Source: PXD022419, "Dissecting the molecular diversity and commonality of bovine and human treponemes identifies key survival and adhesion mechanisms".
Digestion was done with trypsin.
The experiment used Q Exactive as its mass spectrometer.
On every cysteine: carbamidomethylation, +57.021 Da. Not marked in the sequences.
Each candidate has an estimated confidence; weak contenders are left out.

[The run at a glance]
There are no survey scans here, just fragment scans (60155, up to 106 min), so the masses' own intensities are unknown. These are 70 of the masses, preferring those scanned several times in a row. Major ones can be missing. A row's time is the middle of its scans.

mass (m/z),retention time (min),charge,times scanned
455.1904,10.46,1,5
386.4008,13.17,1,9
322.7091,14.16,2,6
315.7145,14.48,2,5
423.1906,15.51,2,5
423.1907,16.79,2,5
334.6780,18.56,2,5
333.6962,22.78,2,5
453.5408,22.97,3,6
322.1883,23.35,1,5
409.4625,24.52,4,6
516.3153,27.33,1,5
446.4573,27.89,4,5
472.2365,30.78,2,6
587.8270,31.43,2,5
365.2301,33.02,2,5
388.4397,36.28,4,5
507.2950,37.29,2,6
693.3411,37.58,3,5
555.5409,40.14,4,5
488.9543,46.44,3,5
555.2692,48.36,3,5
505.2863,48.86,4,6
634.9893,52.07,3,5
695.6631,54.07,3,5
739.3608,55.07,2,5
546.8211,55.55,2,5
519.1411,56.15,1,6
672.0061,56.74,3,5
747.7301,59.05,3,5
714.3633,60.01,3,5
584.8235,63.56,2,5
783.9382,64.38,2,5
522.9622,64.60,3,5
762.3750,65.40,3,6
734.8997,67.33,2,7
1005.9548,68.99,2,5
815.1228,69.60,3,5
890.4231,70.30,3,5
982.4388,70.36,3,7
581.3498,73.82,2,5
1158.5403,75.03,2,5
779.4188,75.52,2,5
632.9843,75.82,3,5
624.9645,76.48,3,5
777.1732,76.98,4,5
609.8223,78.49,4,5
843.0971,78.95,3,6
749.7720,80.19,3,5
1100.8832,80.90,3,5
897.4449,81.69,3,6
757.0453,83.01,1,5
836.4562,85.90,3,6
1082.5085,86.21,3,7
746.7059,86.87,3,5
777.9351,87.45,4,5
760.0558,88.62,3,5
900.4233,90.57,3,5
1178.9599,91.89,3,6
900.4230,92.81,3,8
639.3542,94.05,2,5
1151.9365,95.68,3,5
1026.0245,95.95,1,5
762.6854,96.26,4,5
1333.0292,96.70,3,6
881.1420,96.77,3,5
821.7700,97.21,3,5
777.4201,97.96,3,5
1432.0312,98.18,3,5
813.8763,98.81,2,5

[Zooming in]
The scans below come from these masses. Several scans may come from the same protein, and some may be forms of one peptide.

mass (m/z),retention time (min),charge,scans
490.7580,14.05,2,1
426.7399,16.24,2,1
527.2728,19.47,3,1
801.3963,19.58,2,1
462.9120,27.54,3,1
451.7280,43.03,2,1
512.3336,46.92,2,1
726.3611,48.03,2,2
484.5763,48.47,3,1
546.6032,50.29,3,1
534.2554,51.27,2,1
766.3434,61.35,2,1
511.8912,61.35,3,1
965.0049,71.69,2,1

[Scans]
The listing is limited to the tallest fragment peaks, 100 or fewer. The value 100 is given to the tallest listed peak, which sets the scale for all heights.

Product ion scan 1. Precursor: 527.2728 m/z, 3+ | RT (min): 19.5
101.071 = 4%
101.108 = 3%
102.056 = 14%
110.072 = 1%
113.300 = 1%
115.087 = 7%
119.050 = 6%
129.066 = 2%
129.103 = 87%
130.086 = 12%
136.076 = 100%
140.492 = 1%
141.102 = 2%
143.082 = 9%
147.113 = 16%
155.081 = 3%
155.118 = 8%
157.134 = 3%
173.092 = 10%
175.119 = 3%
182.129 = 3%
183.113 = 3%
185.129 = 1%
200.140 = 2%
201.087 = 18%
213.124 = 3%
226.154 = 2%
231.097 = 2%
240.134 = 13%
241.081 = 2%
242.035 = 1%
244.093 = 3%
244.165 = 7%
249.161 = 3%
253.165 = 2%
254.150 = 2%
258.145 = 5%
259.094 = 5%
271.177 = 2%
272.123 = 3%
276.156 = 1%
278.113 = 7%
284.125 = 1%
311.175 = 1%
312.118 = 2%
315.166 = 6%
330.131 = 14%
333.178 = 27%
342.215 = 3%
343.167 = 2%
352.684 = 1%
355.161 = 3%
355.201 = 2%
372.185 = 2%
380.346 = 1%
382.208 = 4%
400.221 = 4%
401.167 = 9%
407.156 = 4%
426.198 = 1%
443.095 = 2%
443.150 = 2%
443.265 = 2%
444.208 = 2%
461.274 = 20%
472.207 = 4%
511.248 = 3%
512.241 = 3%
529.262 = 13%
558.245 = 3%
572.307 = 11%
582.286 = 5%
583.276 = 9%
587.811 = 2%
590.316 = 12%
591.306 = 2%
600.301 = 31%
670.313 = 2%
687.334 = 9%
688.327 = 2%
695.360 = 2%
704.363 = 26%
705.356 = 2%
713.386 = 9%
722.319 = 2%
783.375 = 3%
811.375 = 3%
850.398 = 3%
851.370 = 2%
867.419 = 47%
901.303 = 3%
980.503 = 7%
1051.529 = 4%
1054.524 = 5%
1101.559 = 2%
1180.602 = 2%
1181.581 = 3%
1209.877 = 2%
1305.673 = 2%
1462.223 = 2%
Sequences that fit:
1) KAAEEALYNEKGEK [99%]
Interpreted peaks: 101.108 -> a1, 102.056 -> Imm-E, 115.087 -> int. AA-CO, 129.103 -> y1-H2O, 130.086 -> y1-NH3, 136.076 -> Imm-Y, 143.082 -> int. AA, 147.113 -> y1, 157.134 -> int. AL-CO, 173.092 -> int. AE-CO, 182.129 -> b2-H2O, 183.113 -> b2-NH3, 185.129 -> int. AL, 200.140 -> b2, 201.087 -> int. AE, 231.097 -> int. EE-CO, 241.081 -> int. EE-H2O, 244.093 -> int. NE, 253.165 -> b3-H2O, 254.150 -> b3-NH3, 258.145 -> y2-H2O, 259.094 -> int. EE, 271.177 -> b3, 272.123 -> int. AAE, 276.156 -> y2, 278.113 -> int. YN, 312.118 -> int. AEE-H2O, 315.166 -> y3-H2O, 330.131 -> int. AEE, 333.178 -> y3, 352.684 -> y6^2+, 382.208 -> b4-H2O, 400.221 -> b4, 401.167 -> int. AAEE, 407.156 -> int. YNE, 443.265 -> y4-H2O, 444.208 -> int. EKGE, 461.274 -> y4, 511.248 -> b5-H2O, 512.241 -> b5-NH3, 529.262 -> b5, 572.307 -> y5-H2O, 582.286 -> b6-H2O, 583.276 -> b6-NH3, 590.316 -> y5, 600.301 -> b6, 687.334 -> y6-NH3, 704.363 -> y6, 713.386 -> b7, 850.398 -> y7-NH3, 867.419 -> y7, 980.503 -> y8

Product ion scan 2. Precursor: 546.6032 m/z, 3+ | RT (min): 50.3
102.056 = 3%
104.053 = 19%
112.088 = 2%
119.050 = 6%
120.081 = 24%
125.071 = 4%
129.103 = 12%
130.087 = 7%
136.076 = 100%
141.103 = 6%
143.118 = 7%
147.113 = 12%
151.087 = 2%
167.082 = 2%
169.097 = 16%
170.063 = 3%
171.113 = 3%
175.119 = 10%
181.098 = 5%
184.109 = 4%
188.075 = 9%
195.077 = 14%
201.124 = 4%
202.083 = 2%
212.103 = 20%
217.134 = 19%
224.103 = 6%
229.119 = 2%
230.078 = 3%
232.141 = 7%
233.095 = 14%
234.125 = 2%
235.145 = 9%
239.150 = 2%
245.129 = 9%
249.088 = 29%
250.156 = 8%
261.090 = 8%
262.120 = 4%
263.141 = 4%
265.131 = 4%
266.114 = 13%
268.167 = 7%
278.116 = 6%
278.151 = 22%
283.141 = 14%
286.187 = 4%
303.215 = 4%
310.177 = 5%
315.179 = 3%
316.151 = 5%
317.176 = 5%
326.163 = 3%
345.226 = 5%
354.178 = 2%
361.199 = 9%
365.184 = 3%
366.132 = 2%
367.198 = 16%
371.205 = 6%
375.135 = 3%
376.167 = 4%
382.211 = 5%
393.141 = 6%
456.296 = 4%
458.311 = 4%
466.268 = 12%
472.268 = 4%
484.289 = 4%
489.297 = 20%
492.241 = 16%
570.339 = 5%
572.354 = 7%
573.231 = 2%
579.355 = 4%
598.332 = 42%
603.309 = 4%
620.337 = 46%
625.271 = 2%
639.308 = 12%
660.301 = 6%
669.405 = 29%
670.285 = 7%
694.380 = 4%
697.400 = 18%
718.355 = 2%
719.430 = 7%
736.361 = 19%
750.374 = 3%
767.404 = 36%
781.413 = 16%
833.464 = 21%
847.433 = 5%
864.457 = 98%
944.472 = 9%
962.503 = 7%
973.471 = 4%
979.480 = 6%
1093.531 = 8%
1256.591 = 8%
Sequences that fit:
1) NPAVYNDPFMWRK [99%]
Interpreted peaks: 104.053 -> Imm-M, 112.088 -> Imm-R-NH3, 120.081 -> Imm-F, 129.103 -> y1-H2O, 130.087 -> y1-NH3, 136.076 -> Imm-Y, 141.103 -> int. PA-CO, 143.118 -> int. AV-CO, 147.113 -> y1, 169.097 -> int. PA, 171.113 -> int. AV, 184.109 -> a2, 195.077 -> b2-NH3, 202.083 -> int. ND-CO, 212.103 -> b2, 217.134 -> int. PF-CO, 230.078 -> int. ND, 235.145 -> int. VY-CO, 245.129 -> int. PF, 263.141 -> int. VY, 265.131 -> b3-H2O, 266.114 -> b3-NH3, 268.167 -> int. PAV, 278.116 -> int. YN, 283.141 -> b3, 286.187 -> y2-NH3, 303.215 -> y2, 365.184 -> b4-NH3, 376.167 -> int. PFM, 382.211 -> b4, 393.141 -> int. YND, 472.268 -> y3-NH3, 489.297 -> y3, 603.309 -> y4-NH3, 620.337 -> y4, 660.301 -> int. PAVYND, 718.355 -> int. PFMWR, 750.374 -> y5-NH3, 767.404 -> y5, 847.433 -> y6-NH3, 864.457 -> y6, 979.480 -> y7, 1093.531 -> y8, 1256.591 -> y9
Likely co-fragmented peptide: MENFNLIGR, charge 2, m/z 547.28; its peaks: 175.119 -> y1, 232.141 -> y2, 261.090 -> b2, 345.226 -> y3, 375.135 -> b3, 458.311 -> y4, 572.354 -> y5, 833.464 -> y7, 962.503 -> y8

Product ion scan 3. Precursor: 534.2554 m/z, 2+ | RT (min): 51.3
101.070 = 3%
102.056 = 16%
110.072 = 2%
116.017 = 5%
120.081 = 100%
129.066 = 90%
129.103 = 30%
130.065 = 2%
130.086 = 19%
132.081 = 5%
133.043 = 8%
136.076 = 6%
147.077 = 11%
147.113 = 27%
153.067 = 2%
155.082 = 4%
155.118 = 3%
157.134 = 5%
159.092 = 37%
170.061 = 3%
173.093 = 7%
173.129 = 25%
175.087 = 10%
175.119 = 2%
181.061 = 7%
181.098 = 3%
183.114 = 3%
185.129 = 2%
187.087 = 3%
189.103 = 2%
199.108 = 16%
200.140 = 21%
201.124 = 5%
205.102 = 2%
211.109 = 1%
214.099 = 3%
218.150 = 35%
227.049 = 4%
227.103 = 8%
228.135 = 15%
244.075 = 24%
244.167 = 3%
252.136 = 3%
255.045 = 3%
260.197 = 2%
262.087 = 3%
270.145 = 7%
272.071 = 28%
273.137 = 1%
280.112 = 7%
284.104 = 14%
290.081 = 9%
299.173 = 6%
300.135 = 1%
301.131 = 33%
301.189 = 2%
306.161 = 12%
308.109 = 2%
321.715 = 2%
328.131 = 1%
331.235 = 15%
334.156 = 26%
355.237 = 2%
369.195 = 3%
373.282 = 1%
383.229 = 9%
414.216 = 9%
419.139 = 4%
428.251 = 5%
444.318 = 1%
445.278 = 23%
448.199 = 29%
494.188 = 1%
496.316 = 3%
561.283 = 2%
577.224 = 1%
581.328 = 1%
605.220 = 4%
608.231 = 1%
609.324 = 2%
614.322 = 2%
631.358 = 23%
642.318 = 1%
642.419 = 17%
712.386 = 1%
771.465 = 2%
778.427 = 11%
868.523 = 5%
Sequences that fit:
1) ECFWNIAK [99%]
Interpreted peaks: 102.056 -> a1, 120.081 -> Imm-F, 129.103 -> y1-H2O, 130.086 -> y1-NH3, 133.043 -> Imm-C(cam), 147.113 -> y1, 159.092 -> Imm-W, 200.140 -> y2-H2O, 201.124 -> y2-NH3, 218.150 -> y2, 262.087 -> a2, 272.071 -> b2-H2O, 290.081 -> b2, 299.173 -> int. NIA, 331.235 -> y3, 414.216 -> int. WNI, 419.139 -> b3-H2O, 428.251 -> y4-NH3, 445.278 -> y4, 448.199 -> int. FWN, 494.188 -> int. CFW, 561.283 -> int. FWNI, 605.220 -> b4-H2O, 608.231 -> int. CFWN, 631.358 -> y5, 778.427 -> y6
Likely co-fragmented peptide: SLPEPTALLK, charge 2, m/z 534.82; its peaks: 260.197 -> y2, 373.282 -> y3, 444.318 -> y4, 642.419 -> y6, 771.465 -> y7

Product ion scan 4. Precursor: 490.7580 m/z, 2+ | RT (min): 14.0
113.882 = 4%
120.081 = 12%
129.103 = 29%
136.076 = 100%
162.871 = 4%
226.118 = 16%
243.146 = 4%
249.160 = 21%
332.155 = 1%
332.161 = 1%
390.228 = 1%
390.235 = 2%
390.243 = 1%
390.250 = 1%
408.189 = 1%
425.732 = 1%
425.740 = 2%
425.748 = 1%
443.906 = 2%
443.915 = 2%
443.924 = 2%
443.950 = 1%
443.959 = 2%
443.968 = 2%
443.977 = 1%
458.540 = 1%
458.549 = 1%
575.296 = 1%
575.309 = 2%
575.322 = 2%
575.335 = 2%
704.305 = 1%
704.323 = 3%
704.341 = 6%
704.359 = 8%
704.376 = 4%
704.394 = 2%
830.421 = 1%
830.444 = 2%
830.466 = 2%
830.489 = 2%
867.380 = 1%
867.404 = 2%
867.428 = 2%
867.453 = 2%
Sequences that fit:
1) LYEANKDK [65%]
Interpreted peaks: 129.103 -> y1-H2O, 136.076 -> Imm-Y, 243.146 -> int. NK, 249.160 -> a2, 390.235 -> y3, 575.309 -> y5, 704.359 -> y6, 867.428 -> y7

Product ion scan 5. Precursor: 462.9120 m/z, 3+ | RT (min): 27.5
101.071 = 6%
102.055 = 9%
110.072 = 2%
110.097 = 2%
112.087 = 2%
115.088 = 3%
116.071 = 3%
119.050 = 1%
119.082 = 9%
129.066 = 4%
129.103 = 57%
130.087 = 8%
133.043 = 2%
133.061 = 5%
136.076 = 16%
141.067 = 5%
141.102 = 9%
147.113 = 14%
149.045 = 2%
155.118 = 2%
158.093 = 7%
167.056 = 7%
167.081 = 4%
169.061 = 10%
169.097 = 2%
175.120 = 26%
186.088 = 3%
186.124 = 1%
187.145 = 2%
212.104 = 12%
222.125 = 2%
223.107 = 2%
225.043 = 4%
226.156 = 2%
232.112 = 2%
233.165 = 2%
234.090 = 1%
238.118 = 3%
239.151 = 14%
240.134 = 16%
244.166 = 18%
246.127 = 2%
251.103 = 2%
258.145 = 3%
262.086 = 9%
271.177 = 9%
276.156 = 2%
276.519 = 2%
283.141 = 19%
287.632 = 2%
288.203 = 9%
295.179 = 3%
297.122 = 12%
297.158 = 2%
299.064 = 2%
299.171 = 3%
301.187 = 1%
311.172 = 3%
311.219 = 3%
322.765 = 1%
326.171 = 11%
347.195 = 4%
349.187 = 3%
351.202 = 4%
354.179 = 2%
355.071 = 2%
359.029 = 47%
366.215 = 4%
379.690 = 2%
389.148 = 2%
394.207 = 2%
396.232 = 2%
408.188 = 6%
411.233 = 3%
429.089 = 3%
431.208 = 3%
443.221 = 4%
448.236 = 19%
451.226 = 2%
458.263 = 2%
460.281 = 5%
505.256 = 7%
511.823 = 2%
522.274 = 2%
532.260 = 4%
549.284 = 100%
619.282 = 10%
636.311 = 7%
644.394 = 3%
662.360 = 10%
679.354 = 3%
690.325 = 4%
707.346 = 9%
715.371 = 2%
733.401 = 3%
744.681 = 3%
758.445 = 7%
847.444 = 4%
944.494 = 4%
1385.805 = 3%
Sequences that fit:
1) EGQKPNAITCLR [99%]
Interpreted peaks: 101.071 -> Imm-Q, 102.055 -> a1, 112.087 -> Imm-R-NH3, 133.043 -> Imm-C(cam), 158.093 -> y1-NH3, 169.061 -> b2-H2O, 175.120 -> y1, 271.177 -> y2-NH3, 283.141 -> int. PNA, 288.203 -> y2, 297.122 -> b3-H2O, 299.171 -> int. NAI, 354.179 -> b7-H2O^2+, 411.233 -> int. GQKP, 431.208 -> y3-NH3, 443.221 -> b4, 448.236 -> y3, 522.274 -> b5-H2O, 532.260 -> y4-NH3, 549.284 -> y4, 636.311 -> b6-H2O, 662.360 -> y5, 707.346 -> b7-H2O, 733.401 -> y6, 847.444 -> y7, 944.494 -> y8

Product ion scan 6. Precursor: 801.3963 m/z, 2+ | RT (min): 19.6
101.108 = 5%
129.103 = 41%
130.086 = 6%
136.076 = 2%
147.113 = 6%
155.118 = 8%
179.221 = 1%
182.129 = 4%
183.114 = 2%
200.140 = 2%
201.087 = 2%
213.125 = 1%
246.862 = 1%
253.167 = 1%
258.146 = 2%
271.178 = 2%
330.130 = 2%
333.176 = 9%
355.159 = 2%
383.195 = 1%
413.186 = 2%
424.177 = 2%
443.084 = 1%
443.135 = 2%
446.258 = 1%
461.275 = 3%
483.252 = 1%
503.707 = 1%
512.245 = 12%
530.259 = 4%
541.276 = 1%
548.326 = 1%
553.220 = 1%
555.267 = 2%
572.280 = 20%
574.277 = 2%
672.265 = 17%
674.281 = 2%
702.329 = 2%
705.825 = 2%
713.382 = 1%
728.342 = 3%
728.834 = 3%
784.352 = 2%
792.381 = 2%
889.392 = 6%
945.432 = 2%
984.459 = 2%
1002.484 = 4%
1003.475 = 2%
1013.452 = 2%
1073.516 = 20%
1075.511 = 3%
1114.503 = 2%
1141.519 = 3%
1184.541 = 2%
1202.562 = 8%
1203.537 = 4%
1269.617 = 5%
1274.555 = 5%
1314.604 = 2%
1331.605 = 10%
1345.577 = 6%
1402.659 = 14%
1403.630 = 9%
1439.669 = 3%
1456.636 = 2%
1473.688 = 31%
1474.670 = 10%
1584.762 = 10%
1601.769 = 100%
Compared with scan 1, this peptide measures about 21.98 Da heavier. Recurring here: that scan's b2, b3, b7, y1, y3 and y4. Shifted by that mass: scan 1's y7 to 889.392, y8 to 1002.484.
Sequences that fit:
1) KAAEEALYNEKGEK and a sodium ion in place of a proton (+21.982 Da), position not fixed by the fragments [90%]
Interpreted peaks: 101.108 -> a1, 129.103 -> y1-H2O, 130.086 -> y1-NH3, 136.076 -> Imm-Y, 147.113 -> y1, 182.129 -> b2-H2O, 183.114 -> b2-NH3, 200.140 -> b2, 253.167 -> b3-H2O, 258.146 -> y2-H2O, 271.178 -> b3, 330.130 -> int. AEE, 333.176 -> y3, 383.195 -> b4-NH3, 461.275 -> y4, 512.245 -> b5-NH3, 713.382 -> b7, 728.342 -> b13^2+, 728.834 -> y13-NH3^2+, 792.381 -> p-H2O^2+, 889.392 -> y7, 984.459 -> y8-H2O, 1002.484 -> y8, 1073.516 -> y9, 1141.519 -> b10, 1184.541 -> y10-H2O, 1202.562 -> y10, 1269.617 -> b11, 1314.604 -> y11-NH3, 1331.605 -> y11, 1402.659 -> y12, 1456.636 -> y13-NH3, 1473.688 -> y13

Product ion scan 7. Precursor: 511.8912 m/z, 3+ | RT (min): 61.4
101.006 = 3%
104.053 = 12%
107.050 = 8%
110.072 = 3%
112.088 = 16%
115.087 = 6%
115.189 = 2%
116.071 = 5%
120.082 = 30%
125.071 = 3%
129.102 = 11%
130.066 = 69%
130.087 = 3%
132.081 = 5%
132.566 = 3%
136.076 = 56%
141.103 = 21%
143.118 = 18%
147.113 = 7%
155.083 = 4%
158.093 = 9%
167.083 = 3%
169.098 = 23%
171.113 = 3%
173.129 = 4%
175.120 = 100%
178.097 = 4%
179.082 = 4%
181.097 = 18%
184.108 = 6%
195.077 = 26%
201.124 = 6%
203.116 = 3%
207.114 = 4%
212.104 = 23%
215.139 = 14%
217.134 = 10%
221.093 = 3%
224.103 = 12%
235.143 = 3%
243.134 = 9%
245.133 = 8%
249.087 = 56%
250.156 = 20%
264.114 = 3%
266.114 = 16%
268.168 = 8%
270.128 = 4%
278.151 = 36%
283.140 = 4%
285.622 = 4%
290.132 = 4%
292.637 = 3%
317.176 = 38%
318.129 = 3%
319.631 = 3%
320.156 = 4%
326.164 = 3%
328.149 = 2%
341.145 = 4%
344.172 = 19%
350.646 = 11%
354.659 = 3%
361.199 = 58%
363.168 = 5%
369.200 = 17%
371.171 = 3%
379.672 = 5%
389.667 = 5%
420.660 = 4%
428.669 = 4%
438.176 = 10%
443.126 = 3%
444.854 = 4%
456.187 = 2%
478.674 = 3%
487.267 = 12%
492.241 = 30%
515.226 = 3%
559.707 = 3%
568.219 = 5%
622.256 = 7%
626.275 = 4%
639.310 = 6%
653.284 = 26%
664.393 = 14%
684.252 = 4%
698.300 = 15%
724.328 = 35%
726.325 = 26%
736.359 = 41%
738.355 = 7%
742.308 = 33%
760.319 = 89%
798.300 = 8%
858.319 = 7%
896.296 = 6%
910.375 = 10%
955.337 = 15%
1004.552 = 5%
Sequences that fit:
1) NPAVYNDPFMWR with an aluminium ion in place of three protons (+23.958 Da) (unlocalised) [90%]
Interpreted peaks: 104.053 -> Imm-M, 112.088 -> Imm-R-NH3, 120.082 -> Imm-F, 136.076 -> Imm-Y, 158.093 -> y1-NH3, 175.120 -> y1, 184.108 -> a2, 195.077 -> b2-NH3, 212.104 -> b2, 266.114 -> b3-NH3, 268.168 -> int. PAV, 283.140 -> b3, 320.156 -> y4^2+, 344.172 -> y2-NH3, 361.199 -> y2, 438.176 -> y6^2+, 492.241 -> y3, 568.219 -> y8-NH3^2+, 626.275 -> y9^2+, 639.310 -> y4, 736.359 -> y5, 798.300 -> b7, 858.319 -> y6-NH3

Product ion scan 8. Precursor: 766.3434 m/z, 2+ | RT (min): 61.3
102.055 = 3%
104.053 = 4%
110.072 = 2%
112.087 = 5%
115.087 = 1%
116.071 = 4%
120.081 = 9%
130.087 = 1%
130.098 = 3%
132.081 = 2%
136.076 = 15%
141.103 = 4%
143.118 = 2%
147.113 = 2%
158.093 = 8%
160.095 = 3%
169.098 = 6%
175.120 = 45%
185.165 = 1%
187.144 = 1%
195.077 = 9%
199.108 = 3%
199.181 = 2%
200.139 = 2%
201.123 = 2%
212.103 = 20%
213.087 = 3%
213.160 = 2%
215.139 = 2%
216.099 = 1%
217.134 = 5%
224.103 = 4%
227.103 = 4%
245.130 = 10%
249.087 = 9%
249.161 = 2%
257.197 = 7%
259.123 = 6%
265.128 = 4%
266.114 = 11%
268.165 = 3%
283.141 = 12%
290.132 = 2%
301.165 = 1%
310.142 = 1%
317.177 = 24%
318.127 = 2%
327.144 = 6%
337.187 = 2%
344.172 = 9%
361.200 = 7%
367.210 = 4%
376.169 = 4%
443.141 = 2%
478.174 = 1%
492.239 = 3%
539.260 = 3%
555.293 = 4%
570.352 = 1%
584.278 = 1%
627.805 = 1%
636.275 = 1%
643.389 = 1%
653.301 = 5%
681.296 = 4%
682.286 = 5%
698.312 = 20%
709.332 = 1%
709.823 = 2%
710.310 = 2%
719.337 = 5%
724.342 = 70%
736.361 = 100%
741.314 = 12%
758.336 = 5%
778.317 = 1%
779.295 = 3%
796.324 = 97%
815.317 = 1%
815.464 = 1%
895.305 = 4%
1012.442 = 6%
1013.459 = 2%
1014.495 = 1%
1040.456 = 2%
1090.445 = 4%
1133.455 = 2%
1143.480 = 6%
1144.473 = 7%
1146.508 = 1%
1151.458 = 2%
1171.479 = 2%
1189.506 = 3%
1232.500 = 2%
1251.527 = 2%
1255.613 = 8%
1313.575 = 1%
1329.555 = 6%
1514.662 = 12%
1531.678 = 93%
Relative to scan 7, the neutral mass is about 1.98 Da lighter. The peaks in common include scan 7's b2, b3, y1, y2, y3 and y5. Shifted by that mass: that scan's b7 to 796.324.
Sequences that fit:
1) NPAVYNDPFMWR, carrying a sodium ion in place of a proton (+21.982 Da) at an undetermined site [90%]
Interpreted peaks: 104.053 -> Imm-M, 112.087 -> Imm-R-NH3, 120.081 -> Imm-F, 136.076 -> Imm-Y, 141.103 -> int. PA-CO, 158.093 -> y1-NH3, 169.098 -> int. PA, 175.120 -> y1, 195.077 -> b2-NH3, 212.103 -> b2, 217.134 -> int. PF-CO, 245.130 -> int. PF, 265.128 -> b3-H2O, 266.114 -> b3-NH3, 268.165 -> int. PAV, 283.141 -> b3, 290.132 -> int. MW-CO, 318.127 -> int. MW, 344.172 -> y2-NH3, 361.200 -> y2, 376.169 -> int. PFM, 492.239 -> y3, 682.286 -> int. PAVYND[+21.9819], 719.337 -> y5-NH3, 736.361 -> y5, 778.317 -> b7-H2O, 779.295 -> b7-NH3, 796.324 -> b7, 1040.456 -> b9, 1133.455 -> y8-NH3, 1171.479 -> b10, 1531.678 -> p

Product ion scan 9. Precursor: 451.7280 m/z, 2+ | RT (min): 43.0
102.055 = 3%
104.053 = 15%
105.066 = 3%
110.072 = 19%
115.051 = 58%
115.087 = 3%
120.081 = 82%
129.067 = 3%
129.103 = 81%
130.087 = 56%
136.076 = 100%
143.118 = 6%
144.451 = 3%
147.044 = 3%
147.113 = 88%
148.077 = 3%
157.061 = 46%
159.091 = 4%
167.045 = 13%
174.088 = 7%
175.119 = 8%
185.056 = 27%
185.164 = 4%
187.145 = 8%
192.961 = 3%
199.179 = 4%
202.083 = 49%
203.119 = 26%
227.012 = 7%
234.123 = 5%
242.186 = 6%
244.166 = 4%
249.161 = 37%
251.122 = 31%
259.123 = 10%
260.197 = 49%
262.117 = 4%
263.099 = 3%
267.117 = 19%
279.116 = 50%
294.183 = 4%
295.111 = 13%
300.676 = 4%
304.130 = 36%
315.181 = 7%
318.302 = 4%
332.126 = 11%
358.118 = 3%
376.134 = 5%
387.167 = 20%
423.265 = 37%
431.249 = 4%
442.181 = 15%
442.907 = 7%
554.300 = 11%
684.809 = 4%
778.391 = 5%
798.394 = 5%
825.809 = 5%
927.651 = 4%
Sequences that fit:
1) SNFMYLK [98%]
Interpreted peaks: 104.053 -> Imm-M, 120.081 -> Imm-F, 129.103 -> y1-H2O, 130.087 -> y1-NH3, 136.076 -> Imm-Y, 147.113 -> y1, 174.088 -> a2, 185.056 -> b2-NH3, 202.083 -> b2, 234.123 -> int. NF-CO, 242.186 -> y2-H2O, 251.122 -> int. FM-CO, 260.197 -> y2, 262.117 -> int. NF, 267.117 -> int. MY-CO, 279.116 -> int. FM, 295.111 -> int. MY, 332.126 -> b3-NH3, 423.265 -> y3, 442.181 -> int. FMY, 554.300 -> y4, 798.394 -> y6-NH3

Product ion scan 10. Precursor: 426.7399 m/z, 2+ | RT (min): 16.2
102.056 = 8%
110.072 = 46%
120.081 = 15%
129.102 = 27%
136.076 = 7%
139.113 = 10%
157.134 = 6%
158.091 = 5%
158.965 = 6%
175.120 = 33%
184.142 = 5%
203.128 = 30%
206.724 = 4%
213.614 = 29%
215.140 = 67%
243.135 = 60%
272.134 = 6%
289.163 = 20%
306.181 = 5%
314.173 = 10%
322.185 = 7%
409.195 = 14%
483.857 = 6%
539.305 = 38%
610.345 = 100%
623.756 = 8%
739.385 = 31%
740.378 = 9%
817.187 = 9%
Sequences that fit:
1) LEAIHNR [98%]
Interpreted peaks: 102.056 -> Imm-E, 110.072 -> Imm-H, 158.091 -> y1-NH3, 175.120 -> y1, 215.140 -> a2, 243.135 -> b2, 272.134 -> y2-NH3, 289.163 -> y2, 314.173 -> b3, 409.195 -> y3-NH3, 539.305 -> y4, 610.345 -> y5, 739.385 -> y6

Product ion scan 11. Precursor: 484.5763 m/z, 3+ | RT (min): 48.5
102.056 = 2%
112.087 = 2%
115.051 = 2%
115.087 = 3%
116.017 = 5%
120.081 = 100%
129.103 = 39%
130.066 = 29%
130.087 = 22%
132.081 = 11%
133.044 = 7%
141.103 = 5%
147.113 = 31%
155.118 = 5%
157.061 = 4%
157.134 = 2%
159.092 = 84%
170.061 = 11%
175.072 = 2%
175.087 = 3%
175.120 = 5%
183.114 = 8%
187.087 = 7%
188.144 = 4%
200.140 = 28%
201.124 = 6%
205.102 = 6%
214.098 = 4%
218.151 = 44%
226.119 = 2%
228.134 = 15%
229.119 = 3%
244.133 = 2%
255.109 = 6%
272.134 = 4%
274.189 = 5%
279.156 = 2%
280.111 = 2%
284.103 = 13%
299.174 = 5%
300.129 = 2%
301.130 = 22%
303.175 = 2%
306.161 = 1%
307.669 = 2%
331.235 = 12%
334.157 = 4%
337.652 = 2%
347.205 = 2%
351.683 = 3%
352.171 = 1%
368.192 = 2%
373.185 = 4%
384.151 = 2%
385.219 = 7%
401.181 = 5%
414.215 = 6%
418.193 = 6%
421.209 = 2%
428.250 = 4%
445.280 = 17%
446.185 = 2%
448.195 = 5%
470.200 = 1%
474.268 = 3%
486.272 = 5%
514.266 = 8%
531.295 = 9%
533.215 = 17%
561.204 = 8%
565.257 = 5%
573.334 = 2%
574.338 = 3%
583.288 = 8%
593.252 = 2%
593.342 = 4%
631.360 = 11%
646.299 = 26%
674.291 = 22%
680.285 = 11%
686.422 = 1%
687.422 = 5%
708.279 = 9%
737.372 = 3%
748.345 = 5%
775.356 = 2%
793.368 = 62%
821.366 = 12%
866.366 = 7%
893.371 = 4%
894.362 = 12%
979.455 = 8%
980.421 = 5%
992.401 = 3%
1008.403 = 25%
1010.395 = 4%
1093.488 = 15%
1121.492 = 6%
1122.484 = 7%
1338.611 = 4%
Compared with scan 3, this peptide measures about 384.21 Da heavier. Shared peaks include scan 3's y1, y2, y3, y4 and y5. Moved by the same mass: that scan's b2 to 674.291 (b5 here).
Sequences that fit:
1) LDRECFWNIAK [99%]
Interpreted peaks: 102.056 -> Imm-E, 112.087 -> Imm-R-NH3, 120.081 -> Imm-F, 129.103 -> y1-H2O, 130.087 -> y1-NH3, 133.044 -> Imm-C(cam), 147.113 -> y1, 159.092 -> Imm-W, 200.140 -> y2-H2O, 201.124 -> a2, 218.151 -> y2, 228.134 -> int. NI, 229.119 -> b2, 272.134 -> int. DR, 299.174 -> int. NIA, 301.130 -> int. WN, 306.161 -> int. FW-CO, 307.669 -> y5-NH3^2+, 331.235 -> y3, 334.157 -> int. FW, 337.652 -> b5^2+, 368.192 -> b3-NH3, 385.219 -> b3, 401.181 -> int. DRE, 414.215 -> int. WNI, 428.250 -> y4-NH3, 445.280 -> y4, 446.185 -> int. REC, 486.272 -> a4, 514.266 -> b4, 593.252 -> int. RECF, 631.360 -> y5, 646.299 -> a5, 674.291 -> b5, 793.368 -> a6, 821.366 -> b6, 1093.488 -> a8, 1121.492 -> b8, 1338.611 -> y10

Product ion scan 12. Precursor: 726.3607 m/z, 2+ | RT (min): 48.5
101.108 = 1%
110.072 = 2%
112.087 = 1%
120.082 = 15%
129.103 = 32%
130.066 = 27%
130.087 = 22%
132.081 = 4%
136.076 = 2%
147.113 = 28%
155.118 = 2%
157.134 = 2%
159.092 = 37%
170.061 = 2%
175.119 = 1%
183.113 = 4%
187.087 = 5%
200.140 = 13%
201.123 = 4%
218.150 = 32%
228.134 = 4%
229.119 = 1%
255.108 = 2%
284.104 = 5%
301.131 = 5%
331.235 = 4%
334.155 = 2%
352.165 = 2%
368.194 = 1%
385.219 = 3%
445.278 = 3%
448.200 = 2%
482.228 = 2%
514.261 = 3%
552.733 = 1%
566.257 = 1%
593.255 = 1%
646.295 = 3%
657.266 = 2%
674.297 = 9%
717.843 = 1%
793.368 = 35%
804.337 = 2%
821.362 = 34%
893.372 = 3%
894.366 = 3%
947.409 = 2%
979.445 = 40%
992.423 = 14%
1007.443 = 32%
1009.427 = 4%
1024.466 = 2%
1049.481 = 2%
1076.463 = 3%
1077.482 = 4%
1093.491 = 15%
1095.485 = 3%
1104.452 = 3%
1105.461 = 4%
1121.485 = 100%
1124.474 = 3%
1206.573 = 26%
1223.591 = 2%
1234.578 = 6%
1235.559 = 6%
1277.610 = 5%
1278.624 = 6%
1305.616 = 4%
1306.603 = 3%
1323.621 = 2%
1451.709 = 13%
The same neutral mass as scan 11, in a different charge state and at about the same time. Shared peaks include scan 11's b4, b5, b6, b8, y1, y2, y3 and y4.
Sequences that fit:
1) LDRECFWNIAK [99%]
Interpreted peaks: 101.108 -> Imm-K, 112.087 -> Imm-R-NH3, 120.082 -> Imm-F, 129.103 -> y1-H2O, 130.087 -> y1-NH3, 147.113 -> y1, 159.092 -> Imm-W, 200.140 -> y2-H2O, 201.123 -> a2, 218.150 -> y2, 228.134 -> int. NI, 229.119 -> b2, 301.131 -> int. WN, 331.235 -> y3, 334.155 -> int. FW, 368.194 -> b3-NH3, 385.219 -> b3, 445.278 -> y4, 448.200 -> int. FWN, 514.261 -> b4, 552.733 -> b8-NH3^2+, 593.255 -> int. RECF, 646.295 -> a5, 657.266 -> b5-NH3, 674.297 -> b5, 717.843 -> p-NH3^2+, 793.368 -> a6, 804.337 -> b6-NH3, 821.362 -> b6, 979.445 -> a7, 1007.443 -> b7, 1049.481 -> y8-H2O, 1093.491 -> a8, 1104.452 -> b8-NH3, 1105.461 -> b8-NH3 M+1, 1121.485 -> b8, 1206.573 -> y9-NH3, 1223.591 -> y9, 1234.578 -> b9, 1277.610 -> a10, 1278.624 -> a10 M+1, 1305.616 -> b10, 1451.709 -> p

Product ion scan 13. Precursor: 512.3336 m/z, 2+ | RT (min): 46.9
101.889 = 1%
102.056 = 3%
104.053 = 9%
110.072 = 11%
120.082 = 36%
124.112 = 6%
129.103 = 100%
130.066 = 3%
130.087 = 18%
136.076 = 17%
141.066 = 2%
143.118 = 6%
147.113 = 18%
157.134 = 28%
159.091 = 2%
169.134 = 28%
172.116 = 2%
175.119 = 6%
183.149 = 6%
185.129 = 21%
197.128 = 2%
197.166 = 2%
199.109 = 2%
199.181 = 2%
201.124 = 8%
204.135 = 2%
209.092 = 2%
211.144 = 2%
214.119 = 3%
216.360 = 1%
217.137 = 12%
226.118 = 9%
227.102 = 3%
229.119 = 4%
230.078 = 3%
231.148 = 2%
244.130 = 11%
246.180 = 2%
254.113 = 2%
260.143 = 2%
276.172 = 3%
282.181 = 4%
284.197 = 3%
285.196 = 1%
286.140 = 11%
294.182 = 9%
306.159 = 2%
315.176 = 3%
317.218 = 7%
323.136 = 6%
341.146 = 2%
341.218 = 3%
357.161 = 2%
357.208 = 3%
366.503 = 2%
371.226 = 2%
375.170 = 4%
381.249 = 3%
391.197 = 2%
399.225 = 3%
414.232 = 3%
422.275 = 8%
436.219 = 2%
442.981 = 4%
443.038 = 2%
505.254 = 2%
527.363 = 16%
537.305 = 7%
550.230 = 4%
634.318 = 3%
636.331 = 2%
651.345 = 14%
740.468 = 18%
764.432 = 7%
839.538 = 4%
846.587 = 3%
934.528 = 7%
Sequences that fit:
1) ALVGGVPIAVK [99%]
Interpreted peaks: 129.103 -> y1-H2O, 130.087 -> y1-NH3, 147.113 -> y1, 157.134 -> a2, 185.129 -> b2, 214.119 -> int. VGG, 246.180 -> y2, 282.181 -> int. PIA, 284.197 -> b3, 317.218 -> y3, 341.218 -> b4, 381.249 -> int. VPIA, 527.363 -> y5, 740.468 -> y8, 839.538 -> y9

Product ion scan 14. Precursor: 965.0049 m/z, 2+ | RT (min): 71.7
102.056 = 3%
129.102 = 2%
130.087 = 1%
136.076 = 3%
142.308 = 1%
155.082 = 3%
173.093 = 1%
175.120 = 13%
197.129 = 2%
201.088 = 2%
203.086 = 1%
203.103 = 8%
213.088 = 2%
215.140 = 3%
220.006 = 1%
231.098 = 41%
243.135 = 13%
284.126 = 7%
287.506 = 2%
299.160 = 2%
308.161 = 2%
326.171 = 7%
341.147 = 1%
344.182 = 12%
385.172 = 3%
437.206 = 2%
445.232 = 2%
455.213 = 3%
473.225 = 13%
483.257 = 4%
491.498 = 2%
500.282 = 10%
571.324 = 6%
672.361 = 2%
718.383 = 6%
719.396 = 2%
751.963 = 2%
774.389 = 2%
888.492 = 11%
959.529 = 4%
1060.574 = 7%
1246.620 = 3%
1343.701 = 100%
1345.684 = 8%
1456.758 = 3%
Sequences that fit:
1) TEIELPGETAGLFAPLDR [99%]
Interpreted peaks: 102.056 -> Imm-E, 155.082 -> int. PG, 173.093 -> int. TA, 175.120 -> y1, 203.103 -> a2, 213.088 -> b2-H2O, 215.140 -> int. EI-CO, 231.098 -> b2, 243.135 -> int. EI, 284.126 -> int. PGE, 326.171 -> b3-H2O, 344.182 -> b3, 385.172 -> int. PGET, 445.232 -> a4, 455.213 -> b4-H2O, 473.225 -> b4, 483.257 -> y4-NH3, 500.282 -> y4, 571.324 -> y5, 672.361 -> y13^2+, 718.383 -> y6, 888.492 -> y8, 959.529 -> y9, 1060.574 -> y10, 1246.620 -> y12, 1343.701 -> y13, 1456.758 -> y14

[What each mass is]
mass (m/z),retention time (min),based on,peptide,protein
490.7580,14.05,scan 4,LYEANKDK (uncertain),"tmpB, if the peptide is right"
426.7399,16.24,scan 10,LEAIHNR,PASTA domain-containing protein (A0A0B7GWH7)
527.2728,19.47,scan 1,KAAEEALYNEKGEK,tmpB
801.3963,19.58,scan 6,KAAEEALYNEKGEK with a sodium ion in place of a proton (+21.982 Da) (unlocalised),tmpB
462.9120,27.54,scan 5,EGQKPNAITCLR,PASTA domain-containing protein (A0A0B7GWH7)
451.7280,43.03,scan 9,SNFMYLK,PASTA domain-containing protein (A0A0B7GWH7)
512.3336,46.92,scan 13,ALVGGVPIAVK,PASTA domain-containing protein (A0A0B7GWH7)
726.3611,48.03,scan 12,LDRECFWNIAK,tmpB
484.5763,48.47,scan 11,LDRECFWNIAK,tmpB
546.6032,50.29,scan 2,NPAVYNDPFMWRK,tmpB
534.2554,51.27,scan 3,ECFWNIAK,tmpB
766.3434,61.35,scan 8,NPAVYNDPFMWR with a sodium ion in place of a proton (+21.982 Da); the site is not settled,tmpB
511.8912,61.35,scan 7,"NPAVYNDPFMWR, carrying an aluminium ion in place of three protons (+23.958 Da) at an undetermined site",tmpB
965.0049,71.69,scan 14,TEIELPGETAGLFAPLDR,PASTA domain-containing protein (A0A0B7GWH7)

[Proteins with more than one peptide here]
- Scans 1, 2, 3, 6, 7, 8, 11 and 12: 5 peptides of Treponemal membrane protein B (tmpB, P29720, Treponema phagedenis). These scans cover residues 285-298 and 311-334 of its 384 residues. Scan 4 may belong here too.
- Scans 5, 9, 10, 13 and 14: 5 peptides of PASTA domain-containing protein (FUT82_09325, A0A0B7GWH7, Treponema phagedenis). These scans cover residues 105-111, 136-142, 303-314, 358-375 and 463-473 of its 623 residues.